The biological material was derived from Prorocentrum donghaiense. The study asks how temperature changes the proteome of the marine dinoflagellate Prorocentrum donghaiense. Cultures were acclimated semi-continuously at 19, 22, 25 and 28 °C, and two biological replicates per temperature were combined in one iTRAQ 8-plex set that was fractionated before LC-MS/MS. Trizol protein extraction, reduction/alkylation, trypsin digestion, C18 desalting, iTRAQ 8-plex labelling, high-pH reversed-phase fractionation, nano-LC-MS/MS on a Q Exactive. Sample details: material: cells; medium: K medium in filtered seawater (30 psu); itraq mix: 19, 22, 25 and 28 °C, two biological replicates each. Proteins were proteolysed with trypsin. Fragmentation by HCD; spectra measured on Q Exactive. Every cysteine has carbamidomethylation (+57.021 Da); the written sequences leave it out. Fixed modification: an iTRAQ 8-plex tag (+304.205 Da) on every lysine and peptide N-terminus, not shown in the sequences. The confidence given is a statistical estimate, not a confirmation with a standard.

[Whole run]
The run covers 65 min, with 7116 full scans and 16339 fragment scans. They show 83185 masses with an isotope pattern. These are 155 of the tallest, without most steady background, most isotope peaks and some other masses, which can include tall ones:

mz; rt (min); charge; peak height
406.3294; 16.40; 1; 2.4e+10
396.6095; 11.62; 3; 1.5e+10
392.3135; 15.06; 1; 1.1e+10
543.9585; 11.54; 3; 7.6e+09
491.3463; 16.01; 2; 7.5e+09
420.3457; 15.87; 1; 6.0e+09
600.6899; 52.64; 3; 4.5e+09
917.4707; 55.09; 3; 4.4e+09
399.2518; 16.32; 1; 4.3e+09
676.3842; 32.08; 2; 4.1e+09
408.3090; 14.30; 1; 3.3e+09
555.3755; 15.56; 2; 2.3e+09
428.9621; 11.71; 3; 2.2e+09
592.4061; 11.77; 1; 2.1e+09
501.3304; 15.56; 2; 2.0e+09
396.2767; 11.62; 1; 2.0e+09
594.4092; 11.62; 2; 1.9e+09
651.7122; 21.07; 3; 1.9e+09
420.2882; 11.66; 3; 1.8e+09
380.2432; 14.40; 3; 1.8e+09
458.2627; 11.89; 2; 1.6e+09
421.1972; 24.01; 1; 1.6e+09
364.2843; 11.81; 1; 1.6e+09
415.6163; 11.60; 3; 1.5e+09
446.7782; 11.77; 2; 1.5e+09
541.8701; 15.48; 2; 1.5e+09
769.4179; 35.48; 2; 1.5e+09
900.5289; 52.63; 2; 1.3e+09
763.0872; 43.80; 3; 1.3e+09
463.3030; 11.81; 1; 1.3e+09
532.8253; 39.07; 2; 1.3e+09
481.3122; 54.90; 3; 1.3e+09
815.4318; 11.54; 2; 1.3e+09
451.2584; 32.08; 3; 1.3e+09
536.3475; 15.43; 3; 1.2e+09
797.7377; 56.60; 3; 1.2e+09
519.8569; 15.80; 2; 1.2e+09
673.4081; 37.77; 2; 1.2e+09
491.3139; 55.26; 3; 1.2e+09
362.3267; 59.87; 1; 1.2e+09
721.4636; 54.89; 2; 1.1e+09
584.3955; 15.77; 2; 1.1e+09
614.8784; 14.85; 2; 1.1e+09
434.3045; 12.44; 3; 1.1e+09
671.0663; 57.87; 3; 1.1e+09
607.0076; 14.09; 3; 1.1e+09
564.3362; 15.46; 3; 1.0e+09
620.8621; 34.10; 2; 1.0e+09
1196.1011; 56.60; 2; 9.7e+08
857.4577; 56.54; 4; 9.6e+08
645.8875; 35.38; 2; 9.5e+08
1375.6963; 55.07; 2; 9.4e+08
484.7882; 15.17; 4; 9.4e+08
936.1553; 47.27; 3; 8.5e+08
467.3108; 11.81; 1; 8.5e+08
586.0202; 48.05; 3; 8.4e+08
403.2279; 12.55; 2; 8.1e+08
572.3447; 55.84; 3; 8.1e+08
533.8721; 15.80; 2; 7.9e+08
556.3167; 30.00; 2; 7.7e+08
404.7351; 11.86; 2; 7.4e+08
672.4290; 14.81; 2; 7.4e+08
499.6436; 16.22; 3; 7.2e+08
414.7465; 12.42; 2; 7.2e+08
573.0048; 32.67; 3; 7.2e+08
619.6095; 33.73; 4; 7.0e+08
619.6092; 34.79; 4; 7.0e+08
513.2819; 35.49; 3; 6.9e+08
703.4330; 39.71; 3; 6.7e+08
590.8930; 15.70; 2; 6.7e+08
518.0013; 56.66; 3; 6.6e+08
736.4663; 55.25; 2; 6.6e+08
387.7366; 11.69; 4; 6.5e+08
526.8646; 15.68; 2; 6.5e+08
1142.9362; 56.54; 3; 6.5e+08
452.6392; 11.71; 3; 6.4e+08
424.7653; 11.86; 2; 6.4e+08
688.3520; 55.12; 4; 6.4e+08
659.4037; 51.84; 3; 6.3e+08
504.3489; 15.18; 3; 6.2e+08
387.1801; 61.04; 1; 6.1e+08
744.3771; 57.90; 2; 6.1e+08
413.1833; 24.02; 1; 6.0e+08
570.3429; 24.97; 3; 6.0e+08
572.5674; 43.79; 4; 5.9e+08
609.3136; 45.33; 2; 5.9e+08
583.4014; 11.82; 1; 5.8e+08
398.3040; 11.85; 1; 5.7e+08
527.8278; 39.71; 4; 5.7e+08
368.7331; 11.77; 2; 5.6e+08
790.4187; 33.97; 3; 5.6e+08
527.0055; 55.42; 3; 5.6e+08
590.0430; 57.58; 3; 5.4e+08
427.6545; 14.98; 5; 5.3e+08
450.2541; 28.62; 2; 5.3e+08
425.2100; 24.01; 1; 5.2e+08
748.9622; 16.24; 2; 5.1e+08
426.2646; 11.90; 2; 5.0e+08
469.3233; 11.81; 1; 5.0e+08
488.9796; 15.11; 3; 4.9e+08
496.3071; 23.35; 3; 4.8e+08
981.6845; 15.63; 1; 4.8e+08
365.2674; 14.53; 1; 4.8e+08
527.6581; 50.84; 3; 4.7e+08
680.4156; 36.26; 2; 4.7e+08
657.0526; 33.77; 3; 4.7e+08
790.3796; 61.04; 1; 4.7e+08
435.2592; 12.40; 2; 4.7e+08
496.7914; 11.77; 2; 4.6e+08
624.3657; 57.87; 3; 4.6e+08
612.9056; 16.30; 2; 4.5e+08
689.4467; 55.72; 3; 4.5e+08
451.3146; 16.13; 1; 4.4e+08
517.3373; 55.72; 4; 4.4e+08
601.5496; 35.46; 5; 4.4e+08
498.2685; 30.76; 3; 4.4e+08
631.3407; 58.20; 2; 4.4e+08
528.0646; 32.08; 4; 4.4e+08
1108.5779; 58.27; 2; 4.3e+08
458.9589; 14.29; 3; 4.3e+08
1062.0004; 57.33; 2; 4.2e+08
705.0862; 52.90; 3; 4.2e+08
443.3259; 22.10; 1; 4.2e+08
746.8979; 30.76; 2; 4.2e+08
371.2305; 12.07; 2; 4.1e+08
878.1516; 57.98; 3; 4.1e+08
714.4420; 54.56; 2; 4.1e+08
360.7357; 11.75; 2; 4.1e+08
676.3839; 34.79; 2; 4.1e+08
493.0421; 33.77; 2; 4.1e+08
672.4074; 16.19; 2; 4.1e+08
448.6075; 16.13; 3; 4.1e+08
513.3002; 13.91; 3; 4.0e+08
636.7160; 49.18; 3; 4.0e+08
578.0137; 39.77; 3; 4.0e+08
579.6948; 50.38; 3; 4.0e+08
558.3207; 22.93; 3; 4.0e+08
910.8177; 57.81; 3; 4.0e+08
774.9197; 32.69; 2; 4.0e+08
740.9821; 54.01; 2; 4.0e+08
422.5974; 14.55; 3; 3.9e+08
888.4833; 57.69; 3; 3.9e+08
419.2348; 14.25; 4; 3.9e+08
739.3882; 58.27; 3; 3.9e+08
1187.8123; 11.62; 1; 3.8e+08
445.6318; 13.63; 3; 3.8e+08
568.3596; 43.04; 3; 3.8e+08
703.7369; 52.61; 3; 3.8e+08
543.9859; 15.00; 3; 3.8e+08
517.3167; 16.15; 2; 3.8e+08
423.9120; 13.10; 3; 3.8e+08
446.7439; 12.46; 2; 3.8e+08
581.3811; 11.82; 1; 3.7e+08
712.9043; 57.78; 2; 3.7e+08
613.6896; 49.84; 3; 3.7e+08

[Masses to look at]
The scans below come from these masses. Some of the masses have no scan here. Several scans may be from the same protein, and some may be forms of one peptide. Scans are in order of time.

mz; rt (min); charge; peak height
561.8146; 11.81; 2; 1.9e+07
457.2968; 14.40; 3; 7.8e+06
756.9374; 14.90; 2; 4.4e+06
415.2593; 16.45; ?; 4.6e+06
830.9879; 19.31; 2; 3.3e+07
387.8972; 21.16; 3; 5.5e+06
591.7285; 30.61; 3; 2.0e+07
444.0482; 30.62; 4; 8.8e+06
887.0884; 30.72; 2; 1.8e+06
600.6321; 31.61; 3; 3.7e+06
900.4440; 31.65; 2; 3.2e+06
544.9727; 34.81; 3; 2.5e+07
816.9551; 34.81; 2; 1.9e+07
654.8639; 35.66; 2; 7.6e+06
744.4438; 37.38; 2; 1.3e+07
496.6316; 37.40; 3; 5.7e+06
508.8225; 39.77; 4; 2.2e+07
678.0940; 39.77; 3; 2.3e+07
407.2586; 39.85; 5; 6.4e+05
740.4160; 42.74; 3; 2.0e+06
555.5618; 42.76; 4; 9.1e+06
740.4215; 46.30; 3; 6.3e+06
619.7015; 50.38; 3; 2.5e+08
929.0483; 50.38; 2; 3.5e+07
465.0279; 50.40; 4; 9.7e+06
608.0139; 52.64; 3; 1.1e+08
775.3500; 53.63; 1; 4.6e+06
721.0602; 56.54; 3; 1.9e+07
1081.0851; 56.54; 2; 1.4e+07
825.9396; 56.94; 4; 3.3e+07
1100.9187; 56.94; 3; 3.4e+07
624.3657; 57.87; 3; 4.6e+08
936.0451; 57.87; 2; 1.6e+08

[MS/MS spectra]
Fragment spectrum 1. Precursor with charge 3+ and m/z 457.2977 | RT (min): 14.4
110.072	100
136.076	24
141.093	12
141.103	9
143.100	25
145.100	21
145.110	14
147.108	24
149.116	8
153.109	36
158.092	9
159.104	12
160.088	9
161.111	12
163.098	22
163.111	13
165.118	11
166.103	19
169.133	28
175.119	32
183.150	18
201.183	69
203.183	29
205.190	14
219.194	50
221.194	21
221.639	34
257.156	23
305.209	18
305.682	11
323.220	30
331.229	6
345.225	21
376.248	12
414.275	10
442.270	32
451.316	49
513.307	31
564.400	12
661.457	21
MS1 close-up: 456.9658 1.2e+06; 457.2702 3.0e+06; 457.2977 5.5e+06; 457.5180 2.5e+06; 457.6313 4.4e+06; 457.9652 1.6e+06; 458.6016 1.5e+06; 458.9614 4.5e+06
Annotation: 451.316 -> y1, 564.400 -> y2, 661.457 -> y3, 331.229 -> y3(2+), 442.270 -> b1, 221.639 -> b1(2+), 513.307 -> b2, 257.156 -> b2(2+), 305.682 -> b3(2+), 414.275 -> a1, 110.072 -> immonium H, 305.209 -> whole tag
Peptide: HAPVPIK
Conf.: fair, 75%
Not ruled out: another sequence or form (speculative, 25%)

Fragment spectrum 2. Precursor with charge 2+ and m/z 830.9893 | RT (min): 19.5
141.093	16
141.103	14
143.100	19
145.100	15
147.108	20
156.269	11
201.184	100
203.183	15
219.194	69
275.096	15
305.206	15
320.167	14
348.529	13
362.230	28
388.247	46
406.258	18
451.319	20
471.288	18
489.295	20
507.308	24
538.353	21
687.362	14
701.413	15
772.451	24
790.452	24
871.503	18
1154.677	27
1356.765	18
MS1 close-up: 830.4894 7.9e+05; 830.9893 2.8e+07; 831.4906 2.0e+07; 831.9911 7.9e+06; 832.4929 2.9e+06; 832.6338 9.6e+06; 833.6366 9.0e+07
Annotation: 451.319 -> y1, 538.353 -> y2, 701.413 -> y3, 772.451 -> y4, 871.503 -> y5, 1154.677 -> y8, 406.258 -> b1, 507.308 -> b2, 790.452 -> b5, 489.295 -> b2-H2O
Peptide: TTPSVVAYSK
Conf.: firm, 99%

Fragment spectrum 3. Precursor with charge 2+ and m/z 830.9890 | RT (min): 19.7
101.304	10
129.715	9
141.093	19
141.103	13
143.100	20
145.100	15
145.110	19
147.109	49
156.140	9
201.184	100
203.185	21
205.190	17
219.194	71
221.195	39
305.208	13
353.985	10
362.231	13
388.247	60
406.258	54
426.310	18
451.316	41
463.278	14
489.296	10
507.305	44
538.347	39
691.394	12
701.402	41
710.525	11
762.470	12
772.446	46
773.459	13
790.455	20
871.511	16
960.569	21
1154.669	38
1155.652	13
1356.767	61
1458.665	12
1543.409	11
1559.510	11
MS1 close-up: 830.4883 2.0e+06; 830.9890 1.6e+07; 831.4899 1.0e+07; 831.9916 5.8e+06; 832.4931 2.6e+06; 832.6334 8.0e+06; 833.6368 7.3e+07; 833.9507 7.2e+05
Same precursor as scan 2 and at about the same time. The peaks in common include scan 2's b2, b5, y1, y2, y3, y4, y5 and y8.
Annotation: 451.316 -> y1, 538.347 -> y2, 701.402 -> y3, 772.446 -> y4, 871.511 -> y5, 1154.669 -> y8, 406.258 -> b1, 507.305 -> b2, 691.394 -> b4, 790.455 -> b5, 960.569 -> b7, 489.296 -> b2-H2O, 305.208 -> whole tag
Peptide: TTPSVVAYSK
Conf.: firm, 99%

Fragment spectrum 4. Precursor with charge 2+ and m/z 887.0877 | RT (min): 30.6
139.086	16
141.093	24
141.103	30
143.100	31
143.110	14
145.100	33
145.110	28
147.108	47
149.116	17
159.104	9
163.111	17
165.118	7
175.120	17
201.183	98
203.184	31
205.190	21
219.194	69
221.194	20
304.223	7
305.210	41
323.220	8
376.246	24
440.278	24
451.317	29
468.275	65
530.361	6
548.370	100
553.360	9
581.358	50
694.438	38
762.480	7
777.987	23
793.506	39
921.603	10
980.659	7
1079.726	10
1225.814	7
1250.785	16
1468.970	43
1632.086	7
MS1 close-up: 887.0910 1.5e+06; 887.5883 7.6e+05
Annotation: 451.317 -> y1, 548.370 -> y2, 980.659 -> y3, 1079.726 -> y4, 468.275 -> b1, 581.358 -> b2, 694.438 -> b3, 793.506 -> b4, 1225.814 -> b5, 530.361 -> y2-H2O, 440.278 -> a1, 553.360 -> a2, 305.210 -> whole tag
Peptide: YLLVKPK
Conf.: firm, 99%

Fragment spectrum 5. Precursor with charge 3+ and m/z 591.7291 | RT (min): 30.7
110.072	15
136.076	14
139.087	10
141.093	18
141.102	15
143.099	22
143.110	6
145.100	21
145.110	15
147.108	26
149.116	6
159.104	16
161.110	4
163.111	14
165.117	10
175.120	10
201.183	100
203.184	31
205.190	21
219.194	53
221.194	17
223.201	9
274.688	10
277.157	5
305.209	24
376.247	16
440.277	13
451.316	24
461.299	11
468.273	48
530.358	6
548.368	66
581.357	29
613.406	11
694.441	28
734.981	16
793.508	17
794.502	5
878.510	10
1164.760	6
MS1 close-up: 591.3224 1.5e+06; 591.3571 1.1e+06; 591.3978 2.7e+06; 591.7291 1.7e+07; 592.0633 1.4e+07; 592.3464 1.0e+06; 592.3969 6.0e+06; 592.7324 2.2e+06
The same neutral mass as scan 4, in a different charge state and at about the same time. The peaks in common include scan 4's b1, b2, b3, b4, y1 and y2.
Annotation: 451.316 -> y1, 548.368 -> y2, 274.688 -> y2(2+), 468.273 -> b1, 581.357 -> b2, 694.441 -> b3, 793.508 -> b4, 613.406 -> b5(2+), 530.358 -> y2-H2O, 440.277 -> a1, 136.076 -> immonium Y, 305.209 -> whole tag
Peptide: YLLVKPK
Conf.: firm, 99%

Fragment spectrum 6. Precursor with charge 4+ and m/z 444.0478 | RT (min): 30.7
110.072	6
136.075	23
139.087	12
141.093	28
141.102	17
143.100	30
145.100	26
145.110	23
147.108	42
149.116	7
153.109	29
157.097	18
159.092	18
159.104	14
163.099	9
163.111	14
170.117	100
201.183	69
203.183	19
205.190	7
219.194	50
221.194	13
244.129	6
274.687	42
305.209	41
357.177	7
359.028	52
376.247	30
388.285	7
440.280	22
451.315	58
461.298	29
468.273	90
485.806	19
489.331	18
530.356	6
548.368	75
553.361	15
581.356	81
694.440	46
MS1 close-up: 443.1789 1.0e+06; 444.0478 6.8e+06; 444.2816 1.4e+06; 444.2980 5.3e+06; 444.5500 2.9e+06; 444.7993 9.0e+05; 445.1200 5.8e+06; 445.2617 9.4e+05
Same neutral mass as scan 4, at another charge and at about the same time. The peaks in common include scan 4's b1, b2, b3, y1 and y2.
Annotation: 451.315 -> y1, 548.368 -> y2, 274.687 -> y2(2+), 468.273 -> b1, 581.356 -> b2, 694.440 -> b3, 530.356 -> y2-H2O, 440.280 -> a1, 553.361 -> a2, 136.075 -> immonium Y, 305.209 -> whole tag
Peptide: YLLVKPK
Conf.: firm, 99%

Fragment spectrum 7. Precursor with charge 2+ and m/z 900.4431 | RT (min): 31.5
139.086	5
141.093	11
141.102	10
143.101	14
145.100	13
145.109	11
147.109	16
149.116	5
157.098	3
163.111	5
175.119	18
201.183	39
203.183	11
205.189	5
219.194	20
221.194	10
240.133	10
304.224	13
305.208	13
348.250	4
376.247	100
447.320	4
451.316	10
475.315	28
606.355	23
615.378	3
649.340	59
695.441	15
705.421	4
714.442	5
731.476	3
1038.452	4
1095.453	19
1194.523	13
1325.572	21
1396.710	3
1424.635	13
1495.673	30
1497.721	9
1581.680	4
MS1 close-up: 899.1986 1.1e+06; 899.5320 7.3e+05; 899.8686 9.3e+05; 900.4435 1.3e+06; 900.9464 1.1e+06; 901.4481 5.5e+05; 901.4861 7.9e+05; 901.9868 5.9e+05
Annotation: 175.119 -> y1, 649.340 -> y6, 1038.452 -> y9, 1095.453 -> y10, 1194.523 -> y11, 1325.572 -> y12, 1424.635 -> y13, 376.247 -> b1, 475.315 -> b2, 606.355 -> b3, 705.421 -> b4, 348.250 -> a1, 447.320 -> a2, 157.098 -> internal VG
Peptide: AVMVGNCDGFVGNR
Conf.: firm, 98%

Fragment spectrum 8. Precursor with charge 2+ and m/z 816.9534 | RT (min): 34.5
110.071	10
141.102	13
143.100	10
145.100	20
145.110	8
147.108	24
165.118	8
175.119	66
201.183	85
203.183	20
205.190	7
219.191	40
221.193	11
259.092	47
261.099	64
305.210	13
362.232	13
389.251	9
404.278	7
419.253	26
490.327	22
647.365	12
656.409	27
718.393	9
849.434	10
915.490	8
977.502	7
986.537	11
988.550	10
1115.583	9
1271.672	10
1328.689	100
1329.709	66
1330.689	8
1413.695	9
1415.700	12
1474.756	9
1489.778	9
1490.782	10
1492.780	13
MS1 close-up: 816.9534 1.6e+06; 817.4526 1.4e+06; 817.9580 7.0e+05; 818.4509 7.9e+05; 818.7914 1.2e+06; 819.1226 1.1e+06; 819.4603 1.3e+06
Annotation: 175.119 -> y1, 389.251 -> y3, 656.409 -> y6, 986.537 -> y9, 1115.583 -> y10, 1271.672 -> y12, 362.232 -> b1, 419.253 -> b2, 647.365 -> b4, 718.393 -> b5, 849.434 -> b6, 977.502 -> b7, 1328.689 -> b11-NH3, 490.327 -> a3, 305.210 -> whole tag
Peptide: GGVEAMQPGITLR
Conf.: firm, 99%

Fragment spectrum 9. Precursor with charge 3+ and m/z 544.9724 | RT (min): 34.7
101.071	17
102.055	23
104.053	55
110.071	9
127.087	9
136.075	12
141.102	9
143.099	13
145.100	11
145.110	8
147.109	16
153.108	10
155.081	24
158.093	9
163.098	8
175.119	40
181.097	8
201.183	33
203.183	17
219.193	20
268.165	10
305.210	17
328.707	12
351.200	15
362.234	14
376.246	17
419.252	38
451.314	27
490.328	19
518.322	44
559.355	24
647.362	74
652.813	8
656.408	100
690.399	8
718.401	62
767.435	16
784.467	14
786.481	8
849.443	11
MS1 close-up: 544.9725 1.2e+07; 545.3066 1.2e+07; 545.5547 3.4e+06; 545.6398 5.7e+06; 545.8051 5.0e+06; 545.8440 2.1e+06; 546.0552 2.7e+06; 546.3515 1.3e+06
Same neutral mass as scan 8, at another charge and at about the same time. The peaks in common include scan 8's b1, b2, b4, b5, b6, y1 and y6.
Annotation: 175.119 -> y1, 559.355 -> y5, 656.408 -> y6, 328.707 -> y6(2+), 784.467 -> y7, 362.234 -> b1, 419.252 -> b2, 518.322 -> b3, 647.362 -> b4, 718.401 -> b5, 849.443 -> b6, 158.093 -> y1-NH3, 767.435 -> y7-NH3, 490.328 -> a3, 127.087 -> internal PG-CO, 155.081 -> internal PG, 268.165 -> internal PGI, 101.071 -> immonium Q, 102.055 -> immonium E, 104.053 -> immonium M, 305.210 -> whole tag
Peptide: GGVEAMQPGITLR
Conf.: firm, 99%

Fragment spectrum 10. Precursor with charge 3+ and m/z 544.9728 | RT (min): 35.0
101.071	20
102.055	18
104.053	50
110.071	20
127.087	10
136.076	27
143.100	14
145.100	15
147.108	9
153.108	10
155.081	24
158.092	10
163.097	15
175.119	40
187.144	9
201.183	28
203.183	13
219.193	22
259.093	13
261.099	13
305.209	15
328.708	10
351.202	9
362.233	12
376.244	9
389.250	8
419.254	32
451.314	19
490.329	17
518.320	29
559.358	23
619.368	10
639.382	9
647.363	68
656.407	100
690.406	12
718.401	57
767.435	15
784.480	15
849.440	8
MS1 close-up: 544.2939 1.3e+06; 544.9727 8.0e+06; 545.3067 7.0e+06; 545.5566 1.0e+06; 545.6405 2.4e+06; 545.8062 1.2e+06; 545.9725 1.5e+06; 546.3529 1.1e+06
Same precursor as scan 9 and at about the same time. Shared peaks include that scan's b3, b4, b5, b6, y1, y5, y6 and y6(2+).
Annotation: 175.119 -> y1, 389.250 -> y3, 559.358 -> y5, 656.407 -> y6, 328.708 -> y6(2+), 362.233 -> b1, 419.254 -> b2, 518.320 -> b3, 647.363 -> b4, 718.401 -> b5, 849.440 -> b6, 158.092 -> y1-NH3, 639.382 -> y6-NH3, 767.435 -> y7-NH3, 490.329 -> a3, 619.368 -> a4, 690.406 -> a5, 127.087 -> internal PG-CO, 155.081 -> internal PG, 101.071 -> immonium Q, 102.055 -> immonium E, 104.053 -> immonium M, 305.209 -> whole tag
Peptide: GGVEAMQPGITLR
Conf.: firm, 99%

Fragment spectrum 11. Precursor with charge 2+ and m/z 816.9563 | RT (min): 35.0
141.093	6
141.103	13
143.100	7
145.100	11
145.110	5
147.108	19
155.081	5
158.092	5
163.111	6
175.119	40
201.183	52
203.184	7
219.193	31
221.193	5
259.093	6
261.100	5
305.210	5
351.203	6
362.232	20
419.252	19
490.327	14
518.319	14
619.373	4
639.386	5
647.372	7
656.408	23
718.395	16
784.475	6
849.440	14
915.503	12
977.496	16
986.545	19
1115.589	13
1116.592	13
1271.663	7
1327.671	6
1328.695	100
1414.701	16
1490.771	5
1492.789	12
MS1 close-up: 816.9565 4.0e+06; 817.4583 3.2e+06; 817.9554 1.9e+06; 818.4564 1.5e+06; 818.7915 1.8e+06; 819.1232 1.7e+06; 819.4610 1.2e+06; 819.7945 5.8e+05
Same neutral mass as scan 10, in a different charge state and at about the same time. Shared peaks include that scan's b1, b2, b3, b4, b5, b6, y1 and y6.
Annotation: 175.119 -> y1, 656.408 -> y6, 784.475 -> y7, 915.503 -> y8, 986.545 -> y9, 1115.589 -> y10, 1271.663 -> y12, 362.232 -> b1, 419.252 -> b2, 518.319 -> b3, 647.372 -> b4, 718.395 -> b5, 849.440 -> b6, 977.496 -> b7, 158.092 -> y1-NH3, 639.386 -> y6-NH3, 1327.671 -> b11-H2O, 1328.695 -> b11-NH3, 490.327 -> a3, 619.373 -> a4, 155.081 -> internal PG, 305.210 -> whole tag, 1116.592 -> y10 13C
Peptide: GGVEAMQPGITLR
Conf.: firm, 99%

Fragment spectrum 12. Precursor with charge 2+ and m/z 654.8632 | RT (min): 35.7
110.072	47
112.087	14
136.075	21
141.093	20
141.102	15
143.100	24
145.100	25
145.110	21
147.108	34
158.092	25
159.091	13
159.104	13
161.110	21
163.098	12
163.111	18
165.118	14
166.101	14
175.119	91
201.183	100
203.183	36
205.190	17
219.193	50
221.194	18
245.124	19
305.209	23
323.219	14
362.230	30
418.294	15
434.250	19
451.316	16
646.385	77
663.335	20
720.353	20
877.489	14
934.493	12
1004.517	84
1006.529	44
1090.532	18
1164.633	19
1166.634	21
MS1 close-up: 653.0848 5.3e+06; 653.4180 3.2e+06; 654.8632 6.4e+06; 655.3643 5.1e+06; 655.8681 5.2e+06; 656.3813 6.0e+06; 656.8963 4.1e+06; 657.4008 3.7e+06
Annotation: 175.119 -> y1, 646.385 -> y6, 362.230 -> b1, 663.335 -> b3, 720.353 -> b4, 934.493 -> b6, 158.092 -> y1-NH3, 245.124 -> y2-NH3, 112.087 -> immonium R-NH3, 159.091 -> immonium W, 305.209 -> whole tag
Peptide: GWN(+0.98)GITISR
Conf.: firm, 98%

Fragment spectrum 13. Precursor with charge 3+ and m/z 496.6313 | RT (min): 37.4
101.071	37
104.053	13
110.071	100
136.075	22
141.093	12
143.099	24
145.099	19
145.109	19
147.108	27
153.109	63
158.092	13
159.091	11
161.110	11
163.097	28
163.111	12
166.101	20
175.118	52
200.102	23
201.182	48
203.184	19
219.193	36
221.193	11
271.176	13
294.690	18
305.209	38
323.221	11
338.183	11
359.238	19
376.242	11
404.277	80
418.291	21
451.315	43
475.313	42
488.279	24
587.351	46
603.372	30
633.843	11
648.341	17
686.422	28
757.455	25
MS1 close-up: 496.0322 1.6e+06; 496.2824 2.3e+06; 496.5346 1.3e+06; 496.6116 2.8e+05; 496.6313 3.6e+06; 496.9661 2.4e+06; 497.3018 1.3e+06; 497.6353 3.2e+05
Annotation: 175.118 -> y1, 359.238 -> y3, 488.279 -> y4, 587.351 -> y5, 686.422 -> y6, 757.455 -> y7, 404.277 -> b1, 475.313 -> b2, 603.372 -> b3, 158.092 -> y1-NH3, 271.176 -> y2-NH3, 101.071 -> immonium Q, 305.209 -> whole tag
Peptide: VAQQAVVEAIR
Conf.: firm, 99%

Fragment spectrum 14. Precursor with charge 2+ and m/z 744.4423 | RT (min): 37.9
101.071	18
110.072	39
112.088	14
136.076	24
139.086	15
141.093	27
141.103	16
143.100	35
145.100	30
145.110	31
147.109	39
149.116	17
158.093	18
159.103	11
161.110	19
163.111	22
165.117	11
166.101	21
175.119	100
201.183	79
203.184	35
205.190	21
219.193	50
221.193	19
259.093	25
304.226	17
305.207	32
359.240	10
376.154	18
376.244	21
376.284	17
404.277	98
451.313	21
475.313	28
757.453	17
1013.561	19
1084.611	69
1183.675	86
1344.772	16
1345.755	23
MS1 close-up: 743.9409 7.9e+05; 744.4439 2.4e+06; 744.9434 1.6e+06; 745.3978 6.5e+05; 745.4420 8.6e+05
Same neutral mass as scan 13, in a different charge state. Recurring here: that scan's b1, b2, y1, y3 and y7.
Annotation: 175.119 -> y1, 359.240 -> y3, 757.453 -> y7, 1013.561 -> y9, 1084.611 -> y10, 404.277 -> b1, 475.313 -> b2, 158.093 -> y1-NH3, 1183.675 -> b9-NH3, 376.284 -> a1, 101.071 -> immonium Q, 112.088 -> immonium R-NH3
Peptide: VAQQAVVEAIR
Conf.: firm, 99%

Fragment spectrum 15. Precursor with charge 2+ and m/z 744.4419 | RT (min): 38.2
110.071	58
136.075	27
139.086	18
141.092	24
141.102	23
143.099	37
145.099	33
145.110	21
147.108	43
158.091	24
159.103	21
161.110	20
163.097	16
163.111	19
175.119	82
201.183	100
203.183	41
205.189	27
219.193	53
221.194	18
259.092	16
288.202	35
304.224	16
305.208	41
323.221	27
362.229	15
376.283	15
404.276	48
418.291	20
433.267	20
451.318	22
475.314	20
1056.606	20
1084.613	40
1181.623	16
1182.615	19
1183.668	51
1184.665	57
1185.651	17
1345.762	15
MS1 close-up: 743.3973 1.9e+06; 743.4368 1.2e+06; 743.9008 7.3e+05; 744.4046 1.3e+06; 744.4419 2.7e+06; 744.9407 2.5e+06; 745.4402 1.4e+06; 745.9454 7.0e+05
The same precursor as scan 14 and at about the same time. Shared peaks include scan 14's b1, b2, y1 and y10.
Annotation: 175.119 -> y1, 288.202 -> y2, 1084.613 -> y10, 404.276 -> b1, 475.314 -> b2, 158.091 -> y1-NH3, 1183.668 -> b9-NH3, 376.283 -> a1, 1184.665 -> b9-NH3 13C
Peptide: VAQQAVVEAIR
Conf.: good, 90%

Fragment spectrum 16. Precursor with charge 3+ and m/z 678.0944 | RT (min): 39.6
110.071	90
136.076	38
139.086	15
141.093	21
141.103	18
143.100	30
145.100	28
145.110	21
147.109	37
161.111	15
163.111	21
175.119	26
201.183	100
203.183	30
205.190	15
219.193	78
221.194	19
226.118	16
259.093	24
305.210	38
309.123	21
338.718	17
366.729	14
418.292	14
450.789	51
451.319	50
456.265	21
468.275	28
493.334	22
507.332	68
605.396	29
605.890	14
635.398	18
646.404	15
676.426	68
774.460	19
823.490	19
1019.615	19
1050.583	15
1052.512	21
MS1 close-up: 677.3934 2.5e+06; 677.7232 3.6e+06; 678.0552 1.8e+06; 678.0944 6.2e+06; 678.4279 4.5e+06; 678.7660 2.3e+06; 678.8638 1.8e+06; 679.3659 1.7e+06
Annotation: 451.319 -> y1, 676.426 -> y3, 338.718 -> y3(2+), 823.490 -> y4, 1019.615 -> y6, 468.275 -> b1, 450.789 -> b2(2+), 507.332 -> b3(2+), 605.396 -> b5(2+), 136.076 -> immonium Y, 305.210 -> whole tag
Peptide: YKLPVFPQK
Conf.: firm, 99%

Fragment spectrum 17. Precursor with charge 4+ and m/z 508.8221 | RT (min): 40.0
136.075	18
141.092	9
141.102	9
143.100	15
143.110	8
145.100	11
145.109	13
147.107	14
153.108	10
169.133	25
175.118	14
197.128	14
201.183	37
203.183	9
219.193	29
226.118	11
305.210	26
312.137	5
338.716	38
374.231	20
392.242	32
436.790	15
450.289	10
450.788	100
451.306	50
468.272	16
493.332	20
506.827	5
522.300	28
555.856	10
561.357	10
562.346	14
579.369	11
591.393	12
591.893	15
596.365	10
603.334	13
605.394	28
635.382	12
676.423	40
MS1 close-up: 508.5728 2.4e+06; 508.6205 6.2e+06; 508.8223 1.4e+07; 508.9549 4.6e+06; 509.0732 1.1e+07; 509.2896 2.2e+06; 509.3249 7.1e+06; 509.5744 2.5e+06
The same neutral mass as scan 16, in a different charge state and at about the same time. The peaks in common include scan 16's b1, b2(2+), b5(2+), y3 and y3(2+).
Annotation: 579.369 -> y2, 676.423 -> y3, 338.716 -> y3(2+), 468.272 -> b1, 450.788 -> b2(2+), 555.856 -> b4(2+), 605.394 -> b5(2+), 562.346 -> y2-NH3, 136.075 -> immonium Y, 305.210 -> whole tag
Peptide: YKLPVFPQK
Conf.: firm, 99%

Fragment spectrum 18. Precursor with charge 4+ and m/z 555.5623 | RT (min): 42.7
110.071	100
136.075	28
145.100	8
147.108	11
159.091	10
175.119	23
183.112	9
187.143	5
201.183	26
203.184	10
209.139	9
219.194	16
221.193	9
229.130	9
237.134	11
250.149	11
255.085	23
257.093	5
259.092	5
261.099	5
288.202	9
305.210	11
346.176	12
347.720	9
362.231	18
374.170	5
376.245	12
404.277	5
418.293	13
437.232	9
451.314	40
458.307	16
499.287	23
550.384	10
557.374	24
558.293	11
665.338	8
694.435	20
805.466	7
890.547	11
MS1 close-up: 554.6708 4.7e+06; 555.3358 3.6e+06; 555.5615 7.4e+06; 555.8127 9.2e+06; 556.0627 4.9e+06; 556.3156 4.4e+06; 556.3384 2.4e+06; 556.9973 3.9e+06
Annotation: 175.119 -> y1, 458.307 -> y4, 557.374 -> y5, 694.435 -> y6, 347.720 -> y6(2+), 890.547 -> y8, 362.231 -> b1, 499.287 -> b2, 250.149 -> b2(2+), 437.232 -> b5(2+), 558.293 -> b7(2+), 665.338 -> b9(2+), 229.130 -> y2-NH3, 209.139 -> internal VH-CO, 237.134 -> internal VH, 110.071 -> immonium H, 305.210 -> whole tag
Peptide: GHICTLEVDPVHVIVAR
Conf.: firm, 99%

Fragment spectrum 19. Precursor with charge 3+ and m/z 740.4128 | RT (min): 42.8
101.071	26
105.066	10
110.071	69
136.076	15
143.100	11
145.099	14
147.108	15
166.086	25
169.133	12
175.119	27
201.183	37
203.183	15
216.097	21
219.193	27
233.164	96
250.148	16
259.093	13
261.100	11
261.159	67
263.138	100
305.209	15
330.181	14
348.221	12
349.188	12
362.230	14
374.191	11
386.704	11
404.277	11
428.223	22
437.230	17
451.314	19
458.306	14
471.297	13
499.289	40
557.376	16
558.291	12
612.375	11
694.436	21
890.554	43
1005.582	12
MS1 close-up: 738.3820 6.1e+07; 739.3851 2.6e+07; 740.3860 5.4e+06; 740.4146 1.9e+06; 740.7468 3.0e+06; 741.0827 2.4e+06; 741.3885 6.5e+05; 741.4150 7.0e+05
The same neutral mass as scan 18, at another charge and at about the same time. Recurring here: that scan's b2(2+), b5(2+), b7(2+), y1, y4, y5, y6 and y8.
Annotation: 175.119 -> y1, 458.306 -> y4, 557.376 -> y5, 694.436 -> y6, 890.554 -> y8, 1005.582 -> y9, 362.230 -> b1, 499.289 -> b2, 250.148 -> b2(2+), 612.375 -> b3, 386.704 -> b4(2+), 437.230 -> b5(2+), 558.291 -> b7(2+), 428.223 -> b5-H2O(2+), 471.297 -> a2, 110.071 -> immonium H, 305.209 -> whole tag
Peptide: GHICTLEVDPVHVIVAR
Conf.: firm, 99%

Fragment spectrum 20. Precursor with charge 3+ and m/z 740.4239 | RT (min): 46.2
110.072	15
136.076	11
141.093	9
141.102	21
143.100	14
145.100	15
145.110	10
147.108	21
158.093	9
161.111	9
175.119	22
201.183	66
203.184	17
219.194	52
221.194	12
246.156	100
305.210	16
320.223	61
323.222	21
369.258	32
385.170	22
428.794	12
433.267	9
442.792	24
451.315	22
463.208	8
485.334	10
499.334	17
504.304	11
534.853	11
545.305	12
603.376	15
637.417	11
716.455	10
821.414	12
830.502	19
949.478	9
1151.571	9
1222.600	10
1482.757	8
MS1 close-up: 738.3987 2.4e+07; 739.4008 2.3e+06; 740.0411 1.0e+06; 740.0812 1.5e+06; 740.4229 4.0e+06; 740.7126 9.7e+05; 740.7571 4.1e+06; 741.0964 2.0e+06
Annotation: 451.315 -> y1, 637.417 -> y3, 433.267 -> b1, 504.304 -> b2, 603.376 -> b3, 716.455 -> b4, 830.502 -> b5, 136.076 -> immonium Y, 305.210 -> whole tag
Peptide: QAVINPENTFYSVK via the M+1 peak
Conf.: fair, 65%
Not ruled out: another sequence or form (speculative, 35%)

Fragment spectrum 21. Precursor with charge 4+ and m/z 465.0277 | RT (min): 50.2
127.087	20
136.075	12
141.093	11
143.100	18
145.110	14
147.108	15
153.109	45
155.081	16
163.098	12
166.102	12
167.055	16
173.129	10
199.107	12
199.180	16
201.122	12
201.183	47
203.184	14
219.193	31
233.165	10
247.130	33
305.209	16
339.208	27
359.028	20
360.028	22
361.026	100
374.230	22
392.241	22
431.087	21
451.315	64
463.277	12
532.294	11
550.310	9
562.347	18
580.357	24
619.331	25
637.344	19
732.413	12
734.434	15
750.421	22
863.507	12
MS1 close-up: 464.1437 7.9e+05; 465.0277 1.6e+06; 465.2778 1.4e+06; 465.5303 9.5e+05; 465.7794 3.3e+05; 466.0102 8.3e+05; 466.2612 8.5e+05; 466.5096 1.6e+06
Annotation: 451.315 -> y1, 580.357 -> y2, 339.208 -> y3(2+), 734.434 -> y4, 392.241 -> b1, 463.277 -> b2, 550.310 -> b3, 637.344 -> b4, 750.421 -> b5, 863.507 -> b6, 562.347 -> y2-H2O, 532.294 -> b3-H2O, 619.331 -> b4-H2O, 732.413 -> b5-H2O, 305.209 -> whole tag
Peptide: SASSLILFGPEK
Conf.: firm, 99%

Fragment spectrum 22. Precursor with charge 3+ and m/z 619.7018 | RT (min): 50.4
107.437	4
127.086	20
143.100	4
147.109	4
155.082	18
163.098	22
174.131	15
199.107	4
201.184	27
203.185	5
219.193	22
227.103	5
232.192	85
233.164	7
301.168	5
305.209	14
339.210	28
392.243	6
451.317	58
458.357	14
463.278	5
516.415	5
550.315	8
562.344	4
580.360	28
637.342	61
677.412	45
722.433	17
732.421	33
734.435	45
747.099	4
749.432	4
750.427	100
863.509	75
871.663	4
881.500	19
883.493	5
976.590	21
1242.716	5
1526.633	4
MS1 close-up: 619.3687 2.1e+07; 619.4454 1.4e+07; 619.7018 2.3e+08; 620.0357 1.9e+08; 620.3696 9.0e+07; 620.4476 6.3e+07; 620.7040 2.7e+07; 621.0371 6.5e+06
The same neutral mass as scan 21, at another charge and at about the same time. The peaks in common include scan 21's b3, b4, b5, b6, y1, y2, y3(2+) and y4.
Annotation: 451.317 -> y1, 580.360 -> y2, 677.412 -> y3, 339.210 -> y3(2+), 734.435 -> y4, 881.500 -> y5, 392.243 -> b1, 463.278 -> b2, 550.315 -> b3, 637.342 -> b4, 750.427 -> b5, 863.509 -> b6, 976.590 -> b7, 562.344 -> y2-H2O, 732.421 -> b5-H2O, 722.433 -> a5, 127.086 -> internal GP-CO, 155.082 -> internal GP, 199.107 -> internal PE-CO, 227.103 -> internal PE
Peptide: SASSLILFGPEK
Conf.: firm, 99%

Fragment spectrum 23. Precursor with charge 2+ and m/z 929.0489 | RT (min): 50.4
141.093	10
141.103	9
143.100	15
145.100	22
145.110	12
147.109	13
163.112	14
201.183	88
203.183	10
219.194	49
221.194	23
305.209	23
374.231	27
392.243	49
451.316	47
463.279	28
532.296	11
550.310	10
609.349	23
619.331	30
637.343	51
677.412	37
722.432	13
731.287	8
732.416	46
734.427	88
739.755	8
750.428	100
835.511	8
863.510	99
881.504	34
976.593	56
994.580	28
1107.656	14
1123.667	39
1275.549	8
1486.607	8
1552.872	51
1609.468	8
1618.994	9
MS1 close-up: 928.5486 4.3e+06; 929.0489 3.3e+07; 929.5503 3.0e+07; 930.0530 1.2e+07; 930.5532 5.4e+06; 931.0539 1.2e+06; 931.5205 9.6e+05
The same neutral mass as scan 22, in a different charge state and at about the same time. Recurring here: that scan's b4, b5, b6, b7, y1, y3, y4 and y5.
Annotation: 451.316 -> y1, 677.412 -> y3, 734.427 -> y4, 881.504 -> y5, 994.580 -> y6, 1107.656 -> y7, 392.243 -> b1, 463.279 -> b2, 550.310 -> b3, 637.343 -> b4, 750.428 -> b5, 863.510 -> b6, 976.593 -> b7, 1123.667 -> b8, 532.296 -> b3-H2O, 619.331 -> b4-H2O, 732.416 -> b5-H2O, 609.349 -> a4, 722.432 -> a5, 835.511 -> a6, 305.209 -> whole tag
Peptide: SASSLILFGPEK
Conf.: firm, 99%

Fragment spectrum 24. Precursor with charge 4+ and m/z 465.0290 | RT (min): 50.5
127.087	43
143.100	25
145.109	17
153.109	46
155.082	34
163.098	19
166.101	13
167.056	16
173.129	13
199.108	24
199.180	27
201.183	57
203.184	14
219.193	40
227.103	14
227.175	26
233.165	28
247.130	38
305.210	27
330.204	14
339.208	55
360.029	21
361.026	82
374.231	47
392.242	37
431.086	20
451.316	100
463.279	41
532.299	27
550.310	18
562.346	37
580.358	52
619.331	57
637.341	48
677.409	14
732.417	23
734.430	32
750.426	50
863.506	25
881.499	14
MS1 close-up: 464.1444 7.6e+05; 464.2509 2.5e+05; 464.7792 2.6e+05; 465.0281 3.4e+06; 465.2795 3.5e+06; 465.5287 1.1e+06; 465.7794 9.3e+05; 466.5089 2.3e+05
The same neutral mass as scan 22, at another charge and at about the same time. The peaks in common include that scan's b5, b6, y1, y2, y3, y3(2+), y4 and y5.
Annotation: 451.316 -> y1, 580.358 -> y2, 677.409 -> y3, 339.208 -> y3(2+), 734.430 -> y4, 881.499 -> y5, 392.242 -> b1, 463.279 -> b2, 550.310 -> b3, 637.341 -> b4, 750.426 -> b5, 863.506 -> b6, 562.346 -> y2-H2O, 330.204 -> y3-H2O(2+), 532.299 -> b3-H2O, 619.331 -> b4-H2O, 732.417 -> b5-H2O, 127.087 -> internal GP-CO, 155.082 -> internal GP, 199.108 -> internal PE-CO, 199.180 -> internal LI-CO, 227.103 -> internal PE, 227.175 -> internal LI, 305.210 -> whole tag
Peptide: SASSLILFGPEK
Conf.: firm, 99%

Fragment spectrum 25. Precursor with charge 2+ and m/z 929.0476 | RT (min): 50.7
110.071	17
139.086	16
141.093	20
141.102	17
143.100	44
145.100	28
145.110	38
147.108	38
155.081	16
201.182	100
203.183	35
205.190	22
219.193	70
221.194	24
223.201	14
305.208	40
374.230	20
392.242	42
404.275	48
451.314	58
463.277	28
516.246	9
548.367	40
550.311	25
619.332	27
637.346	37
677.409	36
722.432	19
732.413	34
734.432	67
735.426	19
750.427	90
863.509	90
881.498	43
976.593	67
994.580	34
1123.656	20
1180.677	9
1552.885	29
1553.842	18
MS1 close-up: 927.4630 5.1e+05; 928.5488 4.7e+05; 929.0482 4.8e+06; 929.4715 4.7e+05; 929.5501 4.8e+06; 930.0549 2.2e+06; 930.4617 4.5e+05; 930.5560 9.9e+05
The same neutral mass as scan 21, at another charge and at about the same time. Recurring here: scan 21's b1, b2, b3, b4, b5, b6, y1 and y4.
Annotation: 451.314 -> y1, 677.409 -> y3, 734.432 -> y4, 881.498 -> y5, 994.580 -> y6, 392.242 -> b1, 463.277 -> b2, 550.311 -> b3, 637.346 -> b4, 750.427 -> b5, 863.509 -> b6, 976.593 -> b7, 1123.656 -> b8, 1180.677 -> b9, 619.332 -> b4-H2O, 732.413 -> b5-H2O, 722.432 -> a5, 155.081 -> internal GP, 305.208 -> whole tag
Peptide: SASSLILFGPEK
Conf.: firm, 99%

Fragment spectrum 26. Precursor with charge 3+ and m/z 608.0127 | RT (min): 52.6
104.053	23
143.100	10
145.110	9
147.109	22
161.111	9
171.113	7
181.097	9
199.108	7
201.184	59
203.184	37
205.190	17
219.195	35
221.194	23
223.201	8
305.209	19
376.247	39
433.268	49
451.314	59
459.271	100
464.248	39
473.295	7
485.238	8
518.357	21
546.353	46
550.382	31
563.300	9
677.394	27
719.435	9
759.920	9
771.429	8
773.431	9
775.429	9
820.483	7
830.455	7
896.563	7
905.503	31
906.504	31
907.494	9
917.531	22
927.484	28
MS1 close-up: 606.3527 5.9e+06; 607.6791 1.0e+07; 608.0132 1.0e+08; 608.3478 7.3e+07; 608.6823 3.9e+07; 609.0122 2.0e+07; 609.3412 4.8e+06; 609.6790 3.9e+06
Annotation: -
Peptide: no peptide assigned

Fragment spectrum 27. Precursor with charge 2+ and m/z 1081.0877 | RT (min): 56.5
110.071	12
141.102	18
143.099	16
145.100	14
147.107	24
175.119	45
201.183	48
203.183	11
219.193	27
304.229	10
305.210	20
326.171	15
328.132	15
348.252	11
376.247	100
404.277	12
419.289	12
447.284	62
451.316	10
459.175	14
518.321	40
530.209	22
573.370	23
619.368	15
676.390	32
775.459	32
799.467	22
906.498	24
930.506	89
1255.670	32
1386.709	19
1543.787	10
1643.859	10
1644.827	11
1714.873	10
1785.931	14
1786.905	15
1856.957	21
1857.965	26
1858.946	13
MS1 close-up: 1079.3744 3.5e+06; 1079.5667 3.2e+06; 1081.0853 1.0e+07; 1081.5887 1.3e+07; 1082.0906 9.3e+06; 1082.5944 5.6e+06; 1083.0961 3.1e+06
Annotation: 175.119 -> y1, 573.370 -> y5, 799.467 -> y7, 930.506 -> y8, 1255.670 -> y11, 1386.709 -> y12, 1643.859 -> y15, 1714.873 -> y16, 1785.931 -> y17, 376.247 -> b1, 447.284 -> b2, 518.321 -> b3, 619.368 -> b4, 676.390 -> b5, 775.459 -> b6, 906.498 -> b7, 348.252 -> a1, 419.289 -> a2, 326.171 -> internal PLD, 305.210 -> whole tag
Peptide: AAATGVMPLDMPESVLVR
Conf.: firm, 99%

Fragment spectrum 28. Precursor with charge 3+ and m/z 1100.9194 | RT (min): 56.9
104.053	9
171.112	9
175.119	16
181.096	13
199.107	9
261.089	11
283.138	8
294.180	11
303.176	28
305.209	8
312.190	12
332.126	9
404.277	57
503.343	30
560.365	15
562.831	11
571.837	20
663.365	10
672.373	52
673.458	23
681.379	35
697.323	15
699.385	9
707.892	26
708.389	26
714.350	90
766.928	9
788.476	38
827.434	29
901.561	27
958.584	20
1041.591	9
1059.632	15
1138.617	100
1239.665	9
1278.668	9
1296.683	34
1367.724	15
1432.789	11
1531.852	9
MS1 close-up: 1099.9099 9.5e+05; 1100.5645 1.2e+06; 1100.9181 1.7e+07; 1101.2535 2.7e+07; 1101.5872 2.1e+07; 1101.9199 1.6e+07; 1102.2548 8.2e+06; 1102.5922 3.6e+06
Annotation: 175.119 -> y1, 303.176 -> y3, 714.350 -> y7, 827.434 -> y8, 1138.617 -> y11, 1239.665 -> y12, 1296.683 -> y13, 1367.724 -> y14, 404.277 -> b1, 503.343 -> b2, 560.365 -> b3, 673.458 -> b4, 788.476 -> b5, 901.561 -> b6, 958.584 -> b7, 1059.632 -> b8, 1432.789 -> b12, 1531.852 -> b13, 697.323 -> y7-NH3, 1278.668 -> y13-H2O, 171.112 -> internal GI, 181.096 -> internal TP-H2O, 199.107 -> internal TP, 261.089 -> internal ME, 283.138 -> internal PNA, 294.180 -> internal PTI-H2O, 312.190 -> internal PTI, 332.126 -> internal AME, 104.053 -> immonium M, 305.209 -> whole tag
Peptide: VVGIDLGTTNSAVAAMEAGTPTIIPNAEGAR
Conf.: firm, 99%

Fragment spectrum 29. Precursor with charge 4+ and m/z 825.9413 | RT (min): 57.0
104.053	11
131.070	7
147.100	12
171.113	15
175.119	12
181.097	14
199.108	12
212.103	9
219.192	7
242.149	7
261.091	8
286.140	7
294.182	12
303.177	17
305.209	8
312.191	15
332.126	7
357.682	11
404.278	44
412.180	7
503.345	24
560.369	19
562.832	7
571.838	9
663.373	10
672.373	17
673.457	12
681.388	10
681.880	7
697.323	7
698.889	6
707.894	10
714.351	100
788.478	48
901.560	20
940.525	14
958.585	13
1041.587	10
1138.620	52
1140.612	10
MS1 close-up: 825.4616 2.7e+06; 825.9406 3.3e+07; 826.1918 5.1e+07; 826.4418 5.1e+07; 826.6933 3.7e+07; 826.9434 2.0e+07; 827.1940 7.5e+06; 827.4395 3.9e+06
The same neutral mass as scan 28, at another charge and at about the same time. Shared peaks include that scan's b4, b5, b6, b7, y1, y3, y7 and y11.
Annotation: 175.119 -> y1, 303.177 -> y3, 714.351 -> y7, 357.682 -> y7(2+), 940.525 -> y9, 1041.587 -> y10, 1138.620 -> y11, 404.278 -> b1, 503.345 -> b2, 560.369 -> b3, 673.457 -> b4, 788.478 -> b5, 901.560 -> b6, 958.585 -> b7, 697.323 -> y7-NH3, 171.113 -> internal GI, 181.097 -> internal TP-H2O, 199.108 -> internal TP, 212.103 -> internal PN, 242.149 -> internal AVA, 261.091 -> internal ME, 286.140 -> internal GID, 294.182 -> internal PTI-H2O, 312.191 -> internal PTI, 332.126 -> internal AME, 412.180 -> internal PNAE, 104.053 -> immonium M
Peptide: VVGIDLGTTNSAVAAMEAGTPTIIPNAEGAR
Conf.: good, 90%

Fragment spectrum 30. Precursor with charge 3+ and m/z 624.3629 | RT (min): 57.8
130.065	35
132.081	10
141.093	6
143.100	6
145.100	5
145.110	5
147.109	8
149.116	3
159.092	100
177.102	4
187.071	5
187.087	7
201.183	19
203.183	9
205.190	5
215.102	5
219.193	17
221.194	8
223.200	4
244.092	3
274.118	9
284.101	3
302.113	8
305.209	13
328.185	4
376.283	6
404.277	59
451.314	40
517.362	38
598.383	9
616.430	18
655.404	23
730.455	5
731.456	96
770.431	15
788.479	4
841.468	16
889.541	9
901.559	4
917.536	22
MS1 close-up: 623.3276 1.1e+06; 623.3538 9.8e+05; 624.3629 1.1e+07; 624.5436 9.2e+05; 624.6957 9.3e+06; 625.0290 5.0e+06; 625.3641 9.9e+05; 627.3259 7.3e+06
Annotation: 451.314 -> y1, 598.383 -> y2, 655.404 -> y3, 770.431 -> y4, 841.468 -> y5, 404.277 -> b1, 517.362 -> b2, 616.430 -> b3, 731.456 -> b4, 917.536 -> b5, 376.283 -> a1, 889.541 -> a5, 187.071 -> internal AD, 215.102 -> internal VD, 244.092 -> internal ADG, 274.118 -> internal DW-CO, 302.113 -> internal DW, 328.185 -> internal IVD, 159.092 -> immonium W, 305.209 -> whole tag
Peptide: VIVDWLADGFK
Conf.: good, 90%

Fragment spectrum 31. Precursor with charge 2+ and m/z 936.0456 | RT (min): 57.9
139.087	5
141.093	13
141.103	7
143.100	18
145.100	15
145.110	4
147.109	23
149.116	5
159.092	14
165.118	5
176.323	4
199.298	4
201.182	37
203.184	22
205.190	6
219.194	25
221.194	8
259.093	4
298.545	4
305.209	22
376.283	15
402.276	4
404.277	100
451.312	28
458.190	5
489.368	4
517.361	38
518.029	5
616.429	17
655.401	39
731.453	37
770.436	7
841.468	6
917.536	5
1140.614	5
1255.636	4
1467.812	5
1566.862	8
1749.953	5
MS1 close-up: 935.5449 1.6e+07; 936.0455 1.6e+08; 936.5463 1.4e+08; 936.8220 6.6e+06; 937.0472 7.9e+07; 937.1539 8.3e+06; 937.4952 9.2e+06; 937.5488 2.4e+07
Same neutral mass as scan 30, in a different charge state and at about the same time. The peaks in common include that scan's b2, b3, b4, b5, y1, y3, y4 and y5.
Annotation: 451.312 -> y1, 655.401 -> y3, 770.436 -> y4, 841.468 -> y5, 1140.614 -> y7, 1255.636 -> y8, 1467.812 -> y10, 404.277 -> b1, 517.361 -> b2, 616.429 -> b3, 731.453 -> b4, 917.536 -> b5, 376.283 -> a1, 489.368 -> a2, 159.092 -> immonium W, 305.209 -> whole tag
Peptide: VIVDWLADGFK
Conf.: firm, 99%

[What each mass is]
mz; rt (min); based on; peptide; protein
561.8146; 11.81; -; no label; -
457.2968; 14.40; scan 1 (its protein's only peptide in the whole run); HAPVPIK (uncertain); Poly [ADP-ribose] polymerase (A0ABN9TP50), if the peptide is right (rests on one peptide)
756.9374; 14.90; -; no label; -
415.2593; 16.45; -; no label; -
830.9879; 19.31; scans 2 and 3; TTPSVVAYSK; Uncharacterized protein (A0ABN9UVS5)
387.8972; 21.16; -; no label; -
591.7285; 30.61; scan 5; YLLVKPK; Tudor-knot domain-containing protein (A0ABN9TGN2)
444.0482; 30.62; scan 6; YLLVKPK; Tudor-knot domain-containing protein (A0ABN9TGN2)
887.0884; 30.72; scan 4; YLLVKPK; Tudor-knot domain-containing protein (A0ABN9TGN2)
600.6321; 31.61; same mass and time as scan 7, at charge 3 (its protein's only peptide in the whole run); AVMVGNCDGFVGNR; Enoyl-CoA hydratase (A0ABN9Q4L5) (rests on one peptide)
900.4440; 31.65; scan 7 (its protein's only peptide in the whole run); AVMVGNCDGFVGNR; Enoyl-CoA hydratase (A0ABN9Q4L5) (rests on one peptide)
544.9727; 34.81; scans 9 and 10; GGVEAMQPGITLR; Aconitase/3-isopropylmalate dehydratase large subunit alpha/beta/alpha domain-containing protein (A0ABN9TAE3)
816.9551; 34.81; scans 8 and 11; GGVEAMQPGITLR; Aconitase/3-isopropylmalate dehydratase large subunit alpha/beta/alpha domain-containing protein (A0ABN9TAE3)
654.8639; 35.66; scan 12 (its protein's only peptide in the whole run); GWN(+0.98)GITISR; Uncharacterized protein (A0ABN9TJC8) (rests on one peptide)
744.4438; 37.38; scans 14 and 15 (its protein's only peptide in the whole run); VAQQAVVEAIR; Methyltransferase domain-containing protein (A0ABN9T3K1) (rests on one peptide)
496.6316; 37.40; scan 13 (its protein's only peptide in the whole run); VAQQAVVEAIR; Methyltransferase domain-containing protein (A0ABN9T3K1) (rests on one peptide)
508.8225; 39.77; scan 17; YKLPVFPQK; Tudor-knot domain-containing protein (A0ABN9TGN2)
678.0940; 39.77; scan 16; YKLPVFPQK; Tudor-knot domain-containing protein (A0ABN9TGN2)
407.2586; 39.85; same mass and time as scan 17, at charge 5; YKLPVFPQK; Tudor-knot domain-containing protein (A0ABN9TGN2)
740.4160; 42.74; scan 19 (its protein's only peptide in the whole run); GHICTLEVDPVHVIVAR; catechol O-methyltransferase (A0ABN9PAP4) (rests on one peptide)
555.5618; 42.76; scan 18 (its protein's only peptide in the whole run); GHICTLEVDPVHVIVAR; catechol O-methyltransferase (A0ABN9PAP4) (rests on one peptide)
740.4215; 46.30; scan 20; QAVINPENTFYSVK via the M+1 peak (uncertain); Uncharacterized protein (A0ABN9UVS5), if the peptide is right
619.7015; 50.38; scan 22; SASSLILFGPEK; Tudor-knot domain-containing protein (A0ABN9TGN2)
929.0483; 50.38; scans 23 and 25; SASSLILFGPEK; Tudor-knot domain-containing protein (A0ABN9TGN2)
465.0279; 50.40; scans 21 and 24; SASSLILFGPEK; Tudor-knot domain-containing protein (A0ABN9TGN2)
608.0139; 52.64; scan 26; no label; -
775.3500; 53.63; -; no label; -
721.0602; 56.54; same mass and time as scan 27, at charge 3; AAATGVMPLDMPESVLVR; Aconitase/3-isopropylmalate dehydratase large subunit alpha/beta/alpha domain-containing protein (A0ABN9TAE3)
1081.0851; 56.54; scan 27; AAATGVMPLDMPESVLVR; Aconitase/3-isopropylmalate dehydratase large subunit alpha/beta/alpha domain-containing protein (A0ABN9TAE3)
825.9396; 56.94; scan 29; VVGIDLGTTNSAVAAMEAGTPTIIPNAEGAR; Uncharacterized protein (A0ABN9UVS5)
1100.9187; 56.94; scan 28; VVGIDLGTTNSAVAAMEAGTPTIIPNAEGAR; Uncharacterized protein (A0ABN9UVS5)
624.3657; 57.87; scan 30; VIVDWLADGFK; Uncharacterized protein (A0ABN9UVS5)
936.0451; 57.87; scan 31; VIVDWLADGFK; Uncharacterized protein (A0ABN9UVS5)

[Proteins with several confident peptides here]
- Scans 2, 3, 28, 29, 30 and 31: 3 peptides of Uncharacterized protein (PCOR1329_LOCUS51729, A0ABN9UVS5, Prorocentrum cordatum). These scans cover residues 632-672 and 857-867 of its 1159 residues. Scan 20 may belong here too.
- Scans 4, 5, 6, 16, 17, 21, 22, 23, 24 and 25: 3 peptides of Tudor-knot domain-containing protein (PCOR1329_LOCUS38817, A0ABN9TGN2, Prorocentrum cordatum). These scans cover residues 172-178, 223-231 and 254-265 of its 655 residues.
- Scans 8, 9, 10, 11 and 27: 2 peptides of Aconitase/3-isopropylmalate dehydratase large subunit alpha/beta/alpha domain-containing protein (PCOR1329_LOCUS37197, A0ABN9TAE3, Prorocentrum cordatum). These scans cover residues 148-165 and 168-180 of its 502 residues.